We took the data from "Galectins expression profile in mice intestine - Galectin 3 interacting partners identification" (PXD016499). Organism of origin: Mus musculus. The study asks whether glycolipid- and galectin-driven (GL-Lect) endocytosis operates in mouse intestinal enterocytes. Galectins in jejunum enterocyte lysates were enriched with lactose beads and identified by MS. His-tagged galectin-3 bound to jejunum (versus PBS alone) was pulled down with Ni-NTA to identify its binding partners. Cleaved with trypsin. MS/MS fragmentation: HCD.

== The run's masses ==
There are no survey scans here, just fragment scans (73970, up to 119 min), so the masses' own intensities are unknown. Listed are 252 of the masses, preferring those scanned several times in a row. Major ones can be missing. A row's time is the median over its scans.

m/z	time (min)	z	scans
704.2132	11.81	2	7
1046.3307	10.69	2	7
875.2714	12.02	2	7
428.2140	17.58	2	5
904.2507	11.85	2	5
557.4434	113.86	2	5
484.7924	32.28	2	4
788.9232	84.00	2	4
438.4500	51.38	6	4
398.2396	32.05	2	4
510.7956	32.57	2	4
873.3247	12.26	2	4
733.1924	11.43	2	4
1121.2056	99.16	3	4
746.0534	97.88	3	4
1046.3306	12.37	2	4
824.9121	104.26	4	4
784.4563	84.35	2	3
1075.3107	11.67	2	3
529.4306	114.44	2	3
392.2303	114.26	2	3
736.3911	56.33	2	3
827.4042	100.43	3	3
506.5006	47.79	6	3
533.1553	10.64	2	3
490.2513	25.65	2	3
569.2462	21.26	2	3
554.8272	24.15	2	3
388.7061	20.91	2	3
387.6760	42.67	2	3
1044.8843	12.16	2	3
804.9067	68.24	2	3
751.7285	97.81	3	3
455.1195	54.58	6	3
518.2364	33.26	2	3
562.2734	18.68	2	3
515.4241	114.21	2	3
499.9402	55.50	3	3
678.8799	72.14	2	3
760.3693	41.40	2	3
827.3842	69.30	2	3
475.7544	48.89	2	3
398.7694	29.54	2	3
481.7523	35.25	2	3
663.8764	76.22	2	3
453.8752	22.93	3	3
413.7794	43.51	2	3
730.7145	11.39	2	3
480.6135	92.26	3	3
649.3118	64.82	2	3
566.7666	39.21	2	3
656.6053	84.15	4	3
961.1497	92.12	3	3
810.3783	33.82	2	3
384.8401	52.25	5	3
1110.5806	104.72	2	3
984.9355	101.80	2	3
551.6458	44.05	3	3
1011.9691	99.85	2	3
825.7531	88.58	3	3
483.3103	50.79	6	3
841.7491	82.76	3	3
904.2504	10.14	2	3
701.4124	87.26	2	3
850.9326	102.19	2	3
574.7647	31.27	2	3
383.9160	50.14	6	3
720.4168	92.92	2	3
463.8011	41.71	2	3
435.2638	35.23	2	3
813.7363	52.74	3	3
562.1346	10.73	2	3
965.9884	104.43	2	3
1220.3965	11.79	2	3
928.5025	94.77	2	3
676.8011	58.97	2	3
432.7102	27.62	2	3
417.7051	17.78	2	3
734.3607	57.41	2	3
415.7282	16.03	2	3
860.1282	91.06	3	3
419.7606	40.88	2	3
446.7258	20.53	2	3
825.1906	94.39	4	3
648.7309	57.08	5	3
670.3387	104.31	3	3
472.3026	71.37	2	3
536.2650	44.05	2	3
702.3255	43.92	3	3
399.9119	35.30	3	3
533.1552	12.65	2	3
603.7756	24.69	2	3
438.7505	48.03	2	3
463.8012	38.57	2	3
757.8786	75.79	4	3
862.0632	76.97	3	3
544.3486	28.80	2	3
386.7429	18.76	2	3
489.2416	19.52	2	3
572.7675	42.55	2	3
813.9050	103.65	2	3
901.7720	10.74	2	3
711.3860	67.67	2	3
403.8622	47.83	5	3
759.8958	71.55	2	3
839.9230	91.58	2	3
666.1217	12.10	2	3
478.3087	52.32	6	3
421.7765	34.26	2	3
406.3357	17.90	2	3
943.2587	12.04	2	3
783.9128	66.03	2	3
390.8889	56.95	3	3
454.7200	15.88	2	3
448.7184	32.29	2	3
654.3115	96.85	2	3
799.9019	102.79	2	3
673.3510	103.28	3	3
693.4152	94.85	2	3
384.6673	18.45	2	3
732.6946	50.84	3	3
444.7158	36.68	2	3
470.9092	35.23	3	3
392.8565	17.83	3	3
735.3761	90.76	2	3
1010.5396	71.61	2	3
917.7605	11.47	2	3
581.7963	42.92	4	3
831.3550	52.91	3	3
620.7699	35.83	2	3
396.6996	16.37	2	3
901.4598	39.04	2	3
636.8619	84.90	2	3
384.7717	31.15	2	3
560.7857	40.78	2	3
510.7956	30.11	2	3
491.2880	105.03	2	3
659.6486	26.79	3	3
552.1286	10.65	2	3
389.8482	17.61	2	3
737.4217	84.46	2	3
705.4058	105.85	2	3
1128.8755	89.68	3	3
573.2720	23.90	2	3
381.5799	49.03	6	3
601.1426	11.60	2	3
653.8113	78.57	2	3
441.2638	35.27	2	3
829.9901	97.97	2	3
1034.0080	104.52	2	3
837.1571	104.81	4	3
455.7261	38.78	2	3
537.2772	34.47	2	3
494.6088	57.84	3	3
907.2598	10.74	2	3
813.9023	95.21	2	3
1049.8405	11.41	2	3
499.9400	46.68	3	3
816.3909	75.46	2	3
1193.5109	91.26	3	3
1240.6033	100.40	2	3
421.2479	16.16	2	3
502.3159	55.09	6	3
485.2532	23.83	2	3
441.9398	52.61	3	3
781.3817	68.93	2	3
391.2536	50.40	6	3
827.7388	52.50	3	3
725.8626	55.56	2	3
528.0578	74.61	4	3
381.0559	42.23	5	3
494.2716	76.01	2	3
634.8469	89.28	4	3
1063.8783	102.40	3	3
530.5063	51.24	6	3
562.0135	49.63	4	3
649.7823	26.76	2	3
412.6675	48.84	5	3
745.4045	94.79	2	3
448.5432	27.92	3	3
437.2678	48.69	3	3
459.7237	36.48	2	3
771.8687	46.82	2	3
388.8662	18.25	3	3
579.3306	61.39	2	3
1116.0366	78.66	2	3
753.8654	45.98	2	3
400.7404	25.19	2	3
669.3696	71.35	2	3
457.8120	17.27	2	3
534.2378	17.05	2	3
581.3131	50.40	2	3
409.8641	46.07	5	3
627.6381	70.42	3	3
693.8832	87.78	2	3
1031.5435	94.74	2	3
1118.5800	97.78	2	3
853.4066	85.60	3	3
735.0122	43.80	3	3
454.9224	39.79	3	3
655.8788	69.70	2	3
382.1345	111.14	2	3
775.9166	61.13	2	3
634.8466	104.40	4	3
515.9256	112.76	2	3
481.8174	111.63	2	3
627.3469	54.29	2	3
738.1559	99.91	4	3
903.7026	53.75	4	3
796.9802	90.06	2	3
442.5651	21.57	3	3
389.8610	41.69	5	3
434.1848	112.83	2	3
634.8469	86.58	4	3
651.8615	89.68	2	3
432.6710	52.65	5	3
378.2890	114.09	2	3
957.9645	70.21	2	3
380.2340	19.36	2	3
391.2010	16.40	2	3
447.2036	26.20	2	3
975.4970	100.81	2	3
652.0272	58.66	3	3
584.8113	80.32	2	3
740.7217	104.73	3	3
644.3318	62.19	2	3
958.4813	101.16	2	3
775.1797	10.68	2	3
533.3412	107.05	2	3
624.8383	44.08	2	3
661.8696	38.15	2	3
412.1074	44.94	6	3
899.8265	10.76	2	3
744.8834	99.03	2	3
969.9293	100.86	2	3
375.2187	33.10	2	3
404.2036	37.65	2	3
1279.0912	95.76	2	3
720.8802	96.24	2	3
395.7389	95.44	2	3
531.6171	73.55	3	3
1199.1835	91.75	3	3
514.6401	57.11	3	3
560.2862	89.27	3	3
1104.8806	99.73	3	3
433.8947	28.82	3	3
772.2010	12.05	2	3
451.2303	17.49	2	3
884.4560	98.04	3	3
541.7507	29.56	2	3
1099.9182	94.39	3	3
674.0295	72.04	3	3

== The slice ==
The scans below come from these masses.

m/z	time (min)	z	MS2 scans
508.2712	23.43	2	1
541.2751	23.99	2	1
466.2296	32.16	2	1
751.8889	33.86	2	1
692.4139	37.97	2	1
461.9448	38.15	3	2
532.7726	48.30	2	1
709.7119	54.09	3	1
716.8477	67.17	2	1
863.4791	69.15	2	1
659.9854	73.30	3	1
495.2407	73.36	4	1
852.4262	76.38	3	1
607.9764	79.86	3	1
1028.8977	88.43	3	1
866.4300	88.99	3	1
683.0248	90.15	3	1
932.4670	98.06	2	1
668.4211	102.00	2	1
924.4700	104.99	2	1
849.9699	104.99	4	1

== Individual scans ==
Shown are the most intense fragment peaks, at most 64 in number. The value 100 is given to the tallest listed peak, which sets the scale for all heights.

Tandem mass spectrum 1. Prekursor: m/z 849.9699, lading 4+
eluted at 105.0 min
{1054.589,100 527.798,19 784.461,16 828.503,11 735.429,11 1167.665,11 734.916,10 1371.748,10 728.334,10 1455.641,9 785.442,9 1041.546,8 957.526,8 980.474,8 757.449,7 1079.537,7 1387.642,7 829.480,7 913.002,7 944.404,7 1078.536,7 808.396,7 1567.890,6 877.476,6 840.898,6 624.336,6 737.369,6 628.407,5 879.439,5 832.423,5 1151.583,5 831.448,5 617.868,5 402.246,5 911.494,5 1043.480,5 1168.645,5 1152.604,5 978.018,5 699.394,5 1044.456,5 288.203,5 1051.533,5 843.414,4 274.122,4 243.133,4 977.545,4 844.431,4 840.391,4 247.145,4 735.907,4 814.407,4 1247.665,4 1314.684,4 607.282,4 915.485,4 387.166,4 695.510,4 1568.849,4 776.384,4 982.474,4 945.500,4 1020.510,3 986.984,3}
Explained peaks:
243.133  internal EL
247.145  b2
288.203  y2
387.166  internal WAE
402.246  y3
527.798  y9 2+
617.868  b12 2+
628.407  y5
699.394  b13 2+
734.916  b14 2+
757.449  y6
784.461  b15 2+
828.503  y7
877.476  b16 2+
911.494  b9
913.002  b17 2+
957.526  y8
977.545  b18 2+
1041.546  b20 2+
1054.589  y9
1167.665  y10
1371.748  y12
1567.890  b15
Potential peptides:
- FVLSKGHAAPILYAVWAEAGFLPEAELLNLR via the M+1 peak: 99%

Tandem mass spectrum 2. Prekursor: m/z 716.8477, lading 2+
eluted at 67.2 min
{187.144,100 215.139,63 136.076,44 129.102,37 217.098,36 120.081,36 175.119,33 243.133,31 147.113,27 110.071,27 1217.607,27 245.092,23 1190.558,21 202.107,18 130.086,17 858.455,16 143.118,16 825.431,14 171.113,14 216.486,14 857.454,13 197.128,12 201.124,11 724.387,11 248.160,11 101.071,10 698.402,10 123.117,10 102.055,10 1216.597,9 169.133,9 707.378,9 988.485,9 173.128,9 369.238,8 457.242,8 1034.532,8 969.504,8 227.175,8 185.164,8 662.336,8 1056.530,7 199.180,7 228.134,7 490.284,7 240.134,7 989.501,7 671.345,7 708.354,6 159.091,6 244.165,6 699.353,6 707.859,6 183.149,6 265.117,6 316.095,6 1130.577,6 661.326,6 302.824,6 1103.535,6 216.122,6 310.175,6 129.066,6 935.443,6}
Explained peaks:
102.055  imm. E
120.081  imm. F
129.102  y1-H2O
130.086  y1-NH3
136.076  imm. Y
147.113  y1
215.139  a2
243.133  b2
248.160  y2
490.284  y4
724.387  y6
825.431  y7
988.485  y8
1103.535  y9
1190.558  y10
Potential peptides:
- LESDYTSFLETK: 99%

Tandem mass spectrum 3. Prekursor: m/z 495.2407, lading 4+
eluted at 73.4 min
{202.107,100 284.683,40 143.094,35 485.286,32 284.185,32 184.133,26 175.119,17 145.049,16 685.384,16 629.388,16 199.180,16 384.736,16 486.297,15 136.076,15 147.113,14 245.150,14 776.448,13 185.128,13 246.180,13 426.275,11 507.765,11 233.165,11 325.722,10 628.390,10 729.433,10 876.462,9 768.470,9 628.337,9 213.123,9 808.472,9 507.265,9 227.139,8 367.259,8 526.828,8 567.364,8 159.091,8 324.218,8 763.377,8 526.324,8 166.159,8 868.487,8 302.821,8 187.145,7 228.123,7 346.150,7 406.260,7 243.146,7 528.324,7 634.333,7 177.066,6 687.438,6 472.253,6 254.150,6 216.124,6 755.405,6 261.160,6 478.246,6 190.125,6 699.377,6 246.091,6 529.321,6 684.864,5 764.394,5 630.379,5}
Explained peaks:
136.076  imm. Y
147.113  y1
159.091  imm. W
246.091  b2
246.180  y2
755.405  y6
868.487  y7
Potential peptides:
- MNYSDAIEWLKEHDVK: 90%

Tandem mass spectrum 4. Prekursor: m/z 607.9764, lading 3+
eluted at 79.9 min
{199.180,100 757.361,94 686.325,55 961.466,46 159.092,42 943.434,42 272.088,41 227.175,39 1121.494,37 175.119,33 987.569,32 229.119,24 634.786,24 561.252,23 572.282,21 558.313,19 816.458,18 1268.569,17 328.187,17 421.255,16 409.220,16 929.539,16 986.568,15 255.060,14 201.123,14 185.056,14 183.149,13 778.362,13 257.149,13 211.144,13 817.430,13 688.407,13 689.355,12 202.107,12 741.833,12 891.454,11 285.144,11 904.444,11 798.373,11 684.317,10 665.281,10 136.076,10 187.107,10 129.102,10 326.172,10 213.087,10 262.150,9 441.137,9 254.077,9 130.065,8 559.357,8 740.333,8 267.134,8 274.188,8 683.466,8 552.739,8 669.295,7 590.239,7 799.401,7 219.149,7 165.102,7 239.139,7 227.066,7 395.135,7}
Explained peaks:
175.119  y1
199.180  a2
227.175  b2
274.188  y2
328.187  internal LDV
421.255  y3
552.739  y9-NH3 2+
558.313  y4
561.252  y9 2+
634.786  y10 2+
684.317  y11 2+
689.355  y5
741.833  y12 2+
798.373  y13 2+
904.444  y7
961.466  y8
1121.494  y9
1268.569  y10
Potential peptides:
- LILDVFC[+57.0215]GSQMHFVR: 99%

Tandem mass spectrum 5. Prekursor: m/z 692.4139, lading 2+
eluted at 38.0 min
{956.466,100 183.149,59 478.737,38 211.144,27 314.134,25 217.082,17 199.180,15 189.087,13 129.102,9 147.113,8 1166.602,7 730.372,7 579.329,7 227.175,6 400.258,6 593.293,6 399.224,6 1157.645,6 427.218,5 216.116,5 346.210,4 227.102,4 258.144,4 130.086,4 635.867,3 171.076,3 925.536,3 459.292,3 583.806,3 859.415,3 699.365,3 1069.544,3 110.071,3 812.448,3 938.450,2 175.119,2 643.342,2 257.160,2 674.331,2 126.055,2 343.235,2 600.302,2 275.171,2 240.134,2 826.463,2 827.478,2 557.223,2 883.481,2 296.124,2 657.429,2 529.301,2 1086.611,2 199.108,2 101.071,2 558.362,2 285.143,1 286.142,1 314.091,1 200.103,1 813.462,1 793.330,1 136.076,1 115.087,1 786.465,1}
Explained peaks:
101.071  imm. Q
129.102  y1-H2O
130.086  y1-NH3
147.113  y1
199.180  a2
227.175  b2
257.160  y2-H2O
258.144  y2-NH3
275.171  y2
346.210  y3
459.292  y4
558.362  y5
579.329  y11 2+
635.867  y12 2+
657.429  y6
786.465  y7
826.463  b8
925.536  b9
1086.611  y10
1157.645  y11
Potential peptides:
- IIAGDKEVVIAQK: 99%
Probably mixed in: SEPIPESNEGPVK [z=2] - b2 217.082, b3 314.134, y3 343.235, y4 400.258, b4 427.218, y5 529.301, y6 643.342, y7 730.372, y8 859.415, y9 956.466, y10 1069.544, y11 1166.602

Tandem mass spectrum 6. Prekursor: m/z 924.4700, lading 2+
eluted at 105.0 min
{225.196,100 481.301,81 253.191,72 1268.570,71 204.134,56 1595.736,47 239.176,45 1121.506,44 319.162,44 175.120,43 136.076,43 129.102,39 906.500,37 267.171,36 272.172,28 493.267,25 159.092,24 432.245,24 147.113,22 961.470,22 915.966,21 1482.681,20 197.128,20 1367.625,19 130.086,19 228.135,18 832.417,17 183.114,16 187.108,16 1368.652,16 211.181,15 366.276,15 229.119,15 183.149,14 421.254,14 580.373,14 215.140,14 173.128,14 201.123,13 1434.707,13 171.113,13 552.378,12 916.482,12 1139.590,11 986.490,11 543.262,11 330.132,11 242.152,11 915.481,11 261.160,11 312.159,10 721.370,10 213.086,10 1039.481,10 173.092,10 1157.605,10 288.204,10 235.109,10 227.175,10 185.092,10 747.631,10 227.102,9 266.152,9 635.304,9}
Against scan 4, this peptide measures about 26.02 Da heavier. The peaks in common include scan 4's y1, y3, y8, y9 and y10. Moved by the same mass: that scan's b2 to 253.191.
Explained peaks:
175.120  y1
225.196  a2
253.191  b2
366.276  b3
421.254  y3
481.301  b4
552.378  a5
580.373  b5
915.966  precursor-NH3 2+
961.470  y8
1121.506  y9
1268.570  y10
1367.625  y11
1482.681  y12
1595.736  y13
Potential peptides:
- [+26.0157]-LILDVFC[+57.0215]GSQMHFVR: 75%
- something else: 25%

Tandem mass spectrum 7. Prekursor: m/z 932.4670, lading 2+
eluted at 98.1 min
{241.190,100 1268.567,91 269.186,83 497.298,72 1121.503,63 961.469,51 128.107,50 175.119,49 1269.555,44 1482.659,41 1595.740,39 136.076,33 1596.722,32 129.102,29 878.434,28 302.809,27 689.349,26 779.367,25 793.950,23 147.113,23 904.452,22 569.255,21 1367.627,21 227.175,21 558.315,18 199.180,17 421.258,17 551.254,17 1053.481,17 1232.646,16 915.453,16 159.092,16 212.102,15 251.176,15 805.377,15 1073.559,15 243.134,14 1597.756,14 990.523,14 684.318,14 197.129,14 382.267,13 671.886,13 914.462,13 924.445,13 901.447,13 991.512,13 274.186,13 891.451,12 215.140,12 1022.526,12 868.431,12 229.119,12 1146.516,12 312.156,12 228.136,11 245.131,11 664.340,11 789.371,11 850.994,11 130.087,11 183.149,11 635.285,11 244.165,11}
Against scan 4, this peptide measures about 42.01 Da heavier. The peaks in common include scan 4's y3, y4, y5, y7, y8, y9, y10 and y11 2+. Moved by the same mass: that scan's b2 to 269.186.
Explained peaks:
128.107  a1
175.119  y1
199.180  internal IL-CO
227.175  internal IL
229.119  internal LD
241.190  a2
251.176  b2-H2O
269.186  b2
274.186  y2
382.267  b3
421.258  y3
497.298  b4
558.315  y4
684.318  y11 2+
689.349  y5
789.371  y13-H2O 2+
904.452  y7
961.469  y8
1121.503  y9
1268.567  y10
1367.627  y11
1482.659  y12
1595.740  y13
Potential peptides:
- [+42.0106]-LILDVFC[+57.0215]GSQMHFVR: 80%
- something else: 20%

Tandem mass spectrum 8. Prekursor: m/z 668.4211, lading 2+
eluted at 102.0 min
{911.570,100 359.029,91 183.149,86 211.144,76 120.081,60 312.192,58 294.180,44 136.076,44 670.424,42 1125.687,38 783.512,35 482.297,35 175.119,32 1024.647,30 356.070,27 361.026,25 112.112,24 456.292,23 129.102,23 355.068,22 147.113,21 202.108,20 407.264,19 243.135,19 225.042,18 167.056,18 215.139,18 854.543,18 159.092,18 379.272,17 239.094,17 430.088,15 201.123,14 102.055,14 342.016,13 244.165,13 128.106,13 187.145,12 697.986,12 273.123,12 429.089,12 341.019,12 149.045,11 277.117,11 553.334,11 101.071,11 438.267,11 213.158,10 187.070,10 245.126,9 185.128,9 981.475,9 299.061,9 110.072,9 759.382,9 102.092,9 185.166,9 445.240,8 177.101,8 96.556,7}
Explained peaks:
175.119  y1
183.149  a2
185.128  internal AL
187.145  internal LT-CO
211.144  b2
215.139  internal LT
294.180  b3-H2O
312.192  b3
407.264  b4-H2O
456.292  y4
482.297  b5
553.334  b6
670.424  y6
783.512  y7
854.543  y8
911.570  y9
1024.647  y10
1125.687  y11
Potential peptides:
- [+26.0157]-ALTLGALTLPLAR: 85%
- something else: 15%

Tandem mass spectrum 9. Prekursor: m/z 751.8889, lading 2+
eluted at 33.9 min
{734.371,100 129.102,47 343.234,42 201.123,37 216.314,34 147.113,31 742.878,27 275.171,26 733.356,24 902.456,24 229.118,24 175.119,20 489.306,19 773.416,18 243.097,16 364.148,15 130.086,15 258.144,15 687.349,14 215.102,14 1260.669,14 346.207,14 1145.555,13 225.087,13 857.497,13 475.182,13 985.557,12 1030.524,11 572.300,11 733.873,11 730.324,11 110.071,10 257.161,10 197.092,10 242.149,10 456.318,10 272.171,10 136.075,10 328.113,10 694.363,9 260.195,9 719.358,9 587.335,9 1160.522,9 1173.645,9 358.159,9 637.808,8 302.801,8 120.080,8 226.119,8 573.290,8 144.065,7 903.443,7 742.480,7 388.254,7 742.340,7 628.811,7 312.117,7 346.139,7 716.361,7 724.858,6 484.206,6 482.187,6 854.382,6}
Explained peaks:
129.102  y1-H2O
130.086  y1-NH3
144.065  a1
147.113  y1
215.102  a2
225.087  b2-H2O
243.097  b2
312.117  b3-H2O
343.234  y3
456.318  y4
587.335  y11 2+
742.480  y7
742.878  precursor-H2O 2+
857.497  y8
985.557  y9
1160.522  b11
1173.645  y11
1260.669  y12
Potential peptides:
- [+42.0106]-EASSTQDTGKLPVK: 70%
- something else: 30%

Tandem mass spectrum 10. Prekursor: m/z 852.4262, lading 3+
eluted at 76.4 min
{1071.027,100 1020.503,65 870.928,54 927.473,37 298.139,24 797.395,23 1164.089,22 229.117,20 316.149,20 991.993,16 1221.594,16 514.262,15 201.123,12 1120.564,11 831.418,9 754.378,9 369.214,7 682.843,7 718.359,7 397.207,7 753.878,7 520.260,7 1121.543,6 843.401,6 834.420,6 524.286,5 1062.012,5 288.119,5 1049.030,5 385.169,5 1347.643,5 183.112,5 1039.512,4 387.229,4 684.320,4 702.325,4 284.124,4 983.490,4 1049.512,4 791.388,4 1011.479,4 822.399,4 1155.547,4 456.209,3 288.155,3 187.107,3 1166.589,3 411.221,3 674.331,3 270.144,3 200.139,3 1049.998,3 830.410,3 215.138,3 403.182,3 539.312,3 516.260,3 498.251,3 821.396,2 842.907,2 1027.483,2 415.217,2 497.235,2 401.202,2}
Explained peaks:
187.107  internal SV
201.123  a2
229.117  b2
288.119  internal TGE
288.155  a3
298.139  b3-H2O
316.149  b3
397.207  b4-H2O
401.202  internal TGEI
403.182  internal DSVT
415.217  b4
498.251  b5-H2O
514.262  internal LDRE
516.260  b5
520.260  y8 2+
524.286  y4
674.331  y11-NH3 2+
682.843  y11 2+
684.320  b7-H2O
702.325  b7
718.359  y12 2+
753.878  y13 2+
754.378  y6
797.395  y14 2+
870.928  y15 2+
927.473  y16 2+
991.993  y17 2+
1020.503  y18 2+
1039.512  y8
1049.512  b10
1062.012  y19-H2O 2+
1071.027  y19 2+
1221.594  y22 2+
1347.643  y11-NH3
Potential peptides:
- IDSVTGEIFSAAPLDRETESVYR: 99%

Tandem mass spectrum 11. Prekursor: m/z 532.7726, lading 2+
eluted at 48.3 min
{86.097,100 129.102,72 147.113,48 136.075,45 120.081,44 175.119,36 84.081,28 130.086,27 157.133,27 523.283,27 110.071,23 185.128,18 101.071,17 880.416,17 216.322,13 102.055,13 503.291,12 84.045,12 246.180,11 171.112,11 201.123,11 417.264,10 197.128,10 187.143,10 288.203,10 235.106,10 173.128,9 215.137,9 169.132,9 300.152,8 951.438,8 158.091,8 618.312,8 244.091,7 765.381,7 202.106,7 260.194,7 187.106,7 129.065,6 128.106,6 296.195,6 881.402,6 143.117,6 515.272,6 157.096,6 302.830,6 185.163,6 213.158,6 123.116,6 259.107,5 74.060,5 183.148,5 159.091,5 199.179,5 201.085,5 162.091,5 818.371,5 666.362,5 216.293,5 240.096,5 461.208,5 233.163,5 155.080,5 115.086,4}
Explained peaks:
84.045  imm. Q-NH3
86.097  imm. L/I
101.071  imm. Q
120.081  imm. F
157.133  a2
158.091  y1-NH3
175.119  y1
185.128  b2
288.203  y2
300.152  b3
503.291  y4
618.312  y5
765.381  y6
880.416  y7
951.438  y8
Potential peptides:
- LADFDQSIR: 99%

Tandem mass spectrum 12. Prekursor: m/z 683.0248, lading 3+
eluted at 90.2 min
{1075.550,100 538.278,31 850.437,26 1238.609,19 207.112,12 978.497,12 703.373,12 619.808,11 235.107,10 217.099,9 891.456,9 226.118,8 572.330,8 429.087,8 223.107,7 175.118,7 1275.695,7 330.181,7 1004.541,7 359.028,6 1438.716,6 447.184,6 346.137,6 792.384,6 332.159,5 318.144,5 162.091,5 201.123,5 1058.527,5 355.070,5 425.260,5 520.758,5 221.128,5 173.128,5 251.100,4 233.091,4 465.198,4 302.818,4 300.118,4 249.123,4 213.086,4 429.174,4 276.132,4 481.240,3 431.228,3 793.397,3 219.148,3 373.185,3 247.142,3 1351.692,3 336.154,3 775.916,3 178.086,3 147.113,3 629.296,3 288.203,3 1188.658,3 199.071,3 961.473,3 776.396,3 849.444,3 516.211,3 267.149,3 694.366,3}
Explained peaks:
147.113  y1
223.107  a2
233.091  b2-H2O
251.100  b2
332.159  b3-H2O
775.916  y13 2+
792.384  y6
849.444  y14 2+
891.456  y7
1004.541  y8
1188.658  y10
1275.695  y11
Potential peptides:
- YSVFFQSLAIVEQEMKK: 90%
Probably mixed in: FSETFSLYPQFMFHLR [z=3] - y1 175.118, b2 235.107, y2 288.203, y3 425.260, b4 465.198, y4 572.330, y6 850.437, y7 978.497, y8 1075.550, y9 1238.609, y10 1351.692, y11 1438.716

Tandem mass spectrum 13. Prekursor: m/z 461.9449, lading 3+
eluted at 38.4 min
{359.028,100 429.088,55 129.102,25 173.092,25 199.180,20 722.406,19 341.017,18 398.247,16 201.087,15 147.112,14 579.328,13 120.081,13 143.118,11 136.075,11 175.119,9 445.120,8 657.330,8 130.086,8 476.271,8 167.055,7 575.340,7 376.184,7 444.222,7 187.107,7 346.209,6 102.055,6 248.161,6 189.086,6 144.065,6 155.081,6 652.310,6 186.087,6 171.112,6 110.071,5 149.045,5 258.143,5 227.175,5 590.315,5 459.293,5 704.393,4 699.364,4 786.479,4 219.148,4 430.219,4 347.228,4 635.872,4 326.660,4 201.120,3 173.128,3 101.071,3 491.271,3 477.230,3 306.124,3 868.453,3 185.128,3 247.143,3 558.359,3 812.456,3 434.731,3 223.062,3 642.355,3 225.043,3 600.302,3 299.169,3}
Same neutral mass as scan 5, at another charge and at about the same time. Recurring here: scan 5's b2, y1, y3, y4, y5, y7, y11 2+ and y12 2+.
Explained peaks:
101.071  imm. Q
102.055  imm. E
129.102  y1-H2O
130.086  y1-NH3
147.112  y1
199.180  a2
227.175  b2
258.143  y2-NH3
346.209  y3
459.293  y4
558.359  y5
579.328  y11 2+
635.872  y12 2+
786.479  y7
Potential peptides:
- IIAGDKEVVIAQK: 90%

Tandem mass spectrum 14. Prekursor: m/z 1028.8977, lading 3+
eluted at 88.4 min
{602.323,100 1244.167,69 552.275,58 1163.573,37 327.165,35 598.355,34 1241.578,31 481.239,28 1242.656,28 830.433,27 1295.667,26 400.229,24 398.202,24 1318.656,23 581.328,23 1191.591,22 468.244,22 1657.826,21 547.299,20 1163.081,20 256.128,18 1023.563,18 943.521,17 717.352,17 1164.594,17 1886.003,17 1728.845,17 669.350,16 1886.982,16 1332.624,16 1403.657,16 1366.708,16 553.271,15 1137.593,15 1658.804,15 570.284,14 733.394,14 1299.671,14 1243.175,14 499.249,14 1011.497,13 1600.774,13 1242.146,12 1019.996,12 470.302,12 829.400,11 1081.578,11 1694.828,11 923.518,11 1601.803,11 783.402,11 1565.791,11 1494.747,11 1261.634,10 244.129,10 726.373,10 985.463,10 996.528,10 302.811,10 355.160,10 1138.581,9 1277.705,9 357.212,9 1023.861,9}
Explained peaks:
244.129  b2
355.160  internal QPE
357.212  b3
468.244  internal LQPE
470.302  b4
581.328  b5-NH3
598.355  b5
602.323  y6
717.352  y7
783.402  y16 2+
830.433  y8
923.518  b8
943.521  y9
996.528  y20 2+
1081.578  y22 2+
1137.593  y11
1244.167  y25 2+
1295.667  y13
1299.671  y26-NH3 2+
1366.708  y14
1494.747  y15
1565.791  y16
1694.828  y17
Potential peptides:
- KDLLQPEVAVALLEAQAGTGHIIDPATSAR: 99%

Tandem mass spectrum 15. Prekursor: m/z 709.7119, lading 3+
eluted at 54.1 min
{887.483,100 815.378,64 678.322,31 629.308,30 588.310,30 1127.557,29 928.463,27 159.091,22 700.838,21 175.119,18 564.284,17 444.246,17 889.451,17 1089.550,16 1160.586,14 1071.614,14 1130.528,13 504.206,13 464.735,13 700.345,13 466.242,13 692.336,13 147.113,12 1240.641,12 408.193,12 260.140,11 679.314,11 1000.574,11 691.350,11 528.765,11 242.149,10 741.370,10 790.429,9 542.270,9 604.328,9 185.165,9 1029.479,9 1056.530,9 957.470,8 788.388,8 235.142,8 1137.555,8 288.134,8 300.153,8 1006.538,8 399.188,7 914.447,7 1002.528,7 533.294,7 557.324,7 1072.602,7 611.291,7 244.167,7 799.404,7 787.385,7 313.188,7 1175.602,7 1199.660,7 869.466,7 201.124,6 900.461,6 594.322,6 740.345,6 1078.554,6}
Explained peaks:
147.113  y1
159.091  imm. W
242.149  internal IQ
313.188  internal IQA
399.188  b7-H2O 2+
408.193  b7 2+
444.246  y8 2+
464.735  b8 2+
528.765  b9 2+
533.294  y4
542.270  b5
564.284  b10 2+
604.328  y5
611.291  b6-H2O
629.308  b6
787.385  a7
790.429  y7
815.378  b7
869.466  y8-H2O
887.483  y8
928.463  b8
1000.574  y9
1056.530  b9
1071.614  y10
1127.557  b10
1199.660  y11
1240.641  b11
Potential peptides:
- RAGEQSWIQALPSVAKEEK: 99%

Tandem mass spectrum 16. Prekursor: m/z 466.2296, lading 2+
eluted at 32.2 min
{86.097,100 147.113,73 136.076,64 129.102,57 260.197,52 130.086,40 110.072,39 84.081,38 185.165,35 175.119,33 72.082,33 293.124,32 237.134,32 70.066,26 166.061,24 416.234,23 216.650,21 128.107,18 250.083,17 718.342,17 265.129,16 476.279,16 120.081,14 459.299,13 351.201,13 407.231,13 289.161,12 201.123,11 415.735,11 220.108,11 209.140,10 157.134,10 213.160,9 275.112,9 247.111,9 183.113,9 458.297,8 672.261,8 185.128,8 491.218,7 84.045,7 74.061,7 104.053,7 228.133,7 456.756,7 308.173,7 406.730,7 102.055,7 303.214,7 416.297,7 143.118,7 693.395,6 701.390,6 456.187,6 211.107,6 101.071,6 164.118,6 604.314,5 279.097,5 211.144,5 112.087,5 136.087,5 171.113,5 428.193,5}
Explained peaks:
74.061  imm. T
84.045  imm. E-H2O
84.081  imm. K-NH3
86.097  imm. L/I
102.055  imm. E
110.072  imm. H
129.102  y1-H2O
130.086  y1-NH3
136.076  imm. Y
147.113  y1
260.197  y2
265.129  a2
275.112  b2-H2O
293.124  b2
428.193  a3
456.187  b3
672.261  b5
Potential peptides:
- [+26.0157]-EHYTDLK: 55%
- something else: 45%

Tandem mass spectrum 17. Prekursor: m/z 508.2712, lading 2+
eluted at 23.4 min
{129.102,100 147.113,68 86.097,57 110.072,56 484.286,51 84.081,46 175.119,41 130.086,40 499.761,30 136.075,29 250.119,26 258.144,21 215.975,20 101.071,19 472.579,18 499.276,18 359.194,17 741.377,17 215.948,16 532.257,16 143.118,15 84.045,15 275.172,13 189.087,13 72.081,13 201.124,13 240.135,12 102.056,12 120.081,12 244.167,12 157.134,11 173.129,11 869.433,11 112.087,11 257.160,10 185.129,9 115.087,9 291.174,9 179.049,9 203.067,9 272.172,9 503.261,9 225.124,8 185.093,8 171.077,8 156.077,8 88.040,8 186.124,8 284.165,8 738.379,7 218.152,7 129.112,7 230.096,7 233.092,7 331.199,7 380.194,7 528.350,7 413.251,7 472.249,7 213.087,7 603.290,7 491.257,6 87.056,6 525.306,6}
Explained peaks:
84.045  imm. Q-NH3
84.081  imm. K-NH3
86.097  imm. L/I
101.071  imm. Q
112.087  imm. R-NH3
129.102  y1-H2O
129.112  imm. R
130.086  y1-NH3
147.113  y1
257.160  y2-H2O
258.144  y2-NH3
272.172  a2
275.172  y2
291.174  b5 2+
413.251  b3
484.286  b4
499.761  precursor-NH3 2+
532.257  y4
603.290  y5
741.377  b6
869.433  b7
Potential peptides:
- [+42.0106]-RTIAPC[+57.0215]QK: 75%
- something else: 25%

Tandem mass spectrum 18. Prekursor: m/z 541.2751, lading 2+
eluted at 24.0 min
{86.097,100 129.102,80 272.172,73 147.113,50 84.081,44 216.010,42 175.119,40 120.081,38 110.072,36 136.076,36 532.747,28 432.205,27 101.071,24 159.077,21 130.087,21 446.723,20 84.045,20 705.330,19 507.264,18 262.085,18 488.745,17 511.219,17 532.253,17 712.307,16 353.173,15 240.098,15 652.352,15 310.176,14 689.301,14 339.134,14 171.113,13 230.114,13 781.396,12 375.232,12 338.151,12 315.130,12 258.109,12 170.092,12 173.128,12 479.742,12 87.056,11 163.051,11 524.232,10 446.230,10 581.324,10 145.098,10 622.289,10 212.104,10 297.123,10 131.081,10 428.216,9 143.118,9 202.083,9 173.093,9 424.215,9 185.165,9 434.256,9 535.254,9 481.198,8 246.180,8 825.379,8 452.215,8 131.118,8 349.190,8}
Explained peaks:
84.045  imm. E-H2O
84.081  imm. K-NH3
101.071  imm. Q
120.081  imm. F
145.098  a2
173.093  b2
175.119  y1
434.256  y3
446.230  y7-H2O 2+
446.723  y7-NH3 2+
581.324  y4
652.352  y5
781.396  y6
Potential peptides:
- ATQEAFMKR: 90%

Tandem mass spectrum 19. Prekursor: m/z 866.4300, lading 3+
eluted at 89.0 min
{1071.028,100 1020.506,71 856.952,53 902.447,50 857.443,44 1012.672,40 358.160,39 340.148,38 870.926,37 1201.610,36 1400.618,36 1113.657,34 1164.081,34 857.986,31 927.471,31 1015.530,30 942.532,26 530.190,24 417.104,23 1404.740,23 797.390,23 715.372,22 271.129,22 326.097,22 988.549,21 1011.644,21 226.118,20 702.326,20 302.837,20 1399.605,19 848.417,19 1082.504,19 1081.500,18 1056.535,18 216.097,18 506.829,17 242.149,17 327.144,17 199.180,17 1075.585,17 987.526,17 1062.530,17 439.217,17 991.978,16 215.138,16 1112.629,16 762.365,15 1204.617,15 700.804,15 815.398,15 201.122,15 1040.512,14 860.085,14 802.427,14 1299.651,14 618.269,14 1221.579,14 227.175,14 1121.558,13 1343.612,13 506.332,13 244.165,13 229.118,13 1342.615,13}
Explained peaks:
271.129  b2
340.148  b3-H2O
358.160  b3
439.217  b4-H2O
797.390  y14 2+
870.926  y15 2+
927.471  y16 2+
991.978  y17 2+
1020.506  y18 2+
1062.530  y19-NH3 2+
1071.028  y19 2+
1121.558  b21-H2O 2+
1164.081  y21 2+
1221.579  y22 2+
Potential peptides:
- [+42.0106]-IDSVTGEIFSAAPLDRETESVYR: 30%
- something else: 70%

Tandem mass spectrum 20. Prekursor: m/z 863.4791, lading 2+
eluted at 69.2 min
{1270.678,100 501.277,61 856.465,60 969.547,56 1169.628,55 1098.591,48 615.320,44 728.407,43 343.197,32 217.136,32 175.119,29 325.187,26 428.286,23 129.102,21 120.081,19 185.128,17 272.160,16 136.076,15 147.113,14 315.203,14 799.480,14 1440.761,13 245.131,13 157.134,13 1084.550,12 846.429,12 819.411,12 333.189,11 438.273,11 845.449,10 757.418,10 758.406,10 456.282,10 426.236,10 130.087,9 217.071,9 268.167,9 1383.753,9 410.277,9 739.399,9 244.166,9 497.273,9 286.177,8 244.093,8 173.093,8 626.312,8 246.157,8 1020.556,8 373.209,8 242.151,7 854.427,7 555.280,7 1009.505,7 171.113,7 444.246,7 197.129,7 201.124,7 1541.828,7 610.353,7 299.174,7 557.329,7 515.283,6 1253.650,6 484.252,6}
Explained peaks:
157.134  a2
171.113  internal GI
173.093  internal AT
175.119  y1
185.128  b2
242.151  internal LQ
246.157  y2
268.167  b3-H2O
272.160  internal TGI
286.177  b3
315.203  a4
325.187  b4-H2O
333.189  y3
343.197  b4
373.209  internal TGIT
428.286  a5
438.273  b5-H2O
456.282  b5
484.252  y5-NH3
501.277  y5
557.329  b6
610.353  b7-H2O
615.320  y6
728.407  y7
739.399  b8-H2O
856.465  y8
969.547  y9
1098.591  y10
1169.628  y11
1253.650  y12-NH3
1270.678  y12
1383.753  y13
1541.828  y15
Potential peptides:
- LATGITAELQLNPASAR: 99%

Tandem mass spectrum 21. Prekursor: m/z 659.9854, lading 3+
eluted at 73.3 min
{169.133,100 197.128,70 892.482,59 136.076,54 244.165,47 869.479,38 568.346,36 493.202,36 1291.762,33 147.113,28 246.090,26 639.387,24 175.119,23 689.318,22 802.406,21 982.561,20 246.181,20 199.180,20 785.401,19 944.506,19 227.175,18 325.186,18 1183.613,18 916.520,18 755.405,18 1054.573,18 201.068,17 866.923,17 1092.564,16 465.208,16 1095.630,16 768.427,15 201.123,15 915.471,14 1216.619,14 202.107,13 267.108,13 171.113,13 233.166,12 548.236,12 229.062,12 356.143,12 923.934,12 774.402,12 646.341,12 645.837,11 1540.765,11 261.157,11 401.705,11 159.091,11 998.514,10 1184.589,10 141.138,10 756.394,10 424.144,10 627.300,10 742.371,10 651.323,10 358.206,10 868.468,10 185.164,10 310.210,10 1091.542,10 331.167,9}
The same neutral mass as scan 3, at another charge and at about the same time. Shared peaks include that scan's b2, y1, y2 and y6.
Explained peaks:
136.076  imm. Y
147.113  y1
159.091  imm. W
229.062  b2-NH3
246.090  b2
246.181  y2
627.300  y5
755.405  y6
785.401  y13 2+
866.923  y14 2+
1054.573  y8
1183.613  y9
Potential peptides:
- MNYSDAIEWLKEHDVK: 99%

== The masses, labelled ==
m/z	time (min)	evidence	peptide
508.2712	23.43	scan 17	[+42.0106]-RTIAPC[+57.0215]QK (uncertain)
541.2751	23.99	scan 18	ATQEAFMKR
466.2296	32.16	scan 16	[+26.0157]-EHYTDLK (uncertain)
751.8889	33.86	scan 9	[+42.0106]-EASSTQDTGKLPVK (uncertain)
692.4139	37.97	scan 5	IIAGDKEVVIAQK
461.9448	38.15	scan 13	IIAGDKEVVIAQK
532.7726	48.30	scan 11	LADFDQSIR
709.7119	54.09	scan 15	RAGEQSWIQALPSVAKEEK
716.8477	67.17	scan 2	LESDYTSFLETK
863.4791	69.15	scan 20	LATGITAELQLNPASAR
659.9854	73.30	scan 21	MNYSDAIEWLKEHDVK
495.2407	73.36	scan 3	MNYSDAIEWLKEHDVK
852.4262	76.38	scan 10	IDSVTGEIFSAAPLDRETESVYR
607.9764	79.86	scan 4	LILDVFC[+57.0215]GSQMHFVR
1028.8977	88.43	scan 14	KDLLQPEVAVALLEAQAGTGHIIDPATSAR
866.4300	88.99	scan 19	[+42.0106]-IDSVTGEIFSAAPLDRETESVYR (only a guess)
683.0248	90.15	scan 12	YSVFFQSLAIVEQEMKK
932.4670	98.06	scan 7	[+42.0106]-LILDVFC[+57.0215]GSQMHFVR (uncertain)
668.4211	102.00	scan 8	[+26.0157]-ALTLGALTLPLAR
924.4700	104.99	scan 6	[+26.0157]-LILDVFC[+57.0215]GSQMHFVR (uncertain)
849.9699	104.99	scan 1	FVLSKGHAAPILYAVWAEAGFLPEAELLNLR via the M+1 peak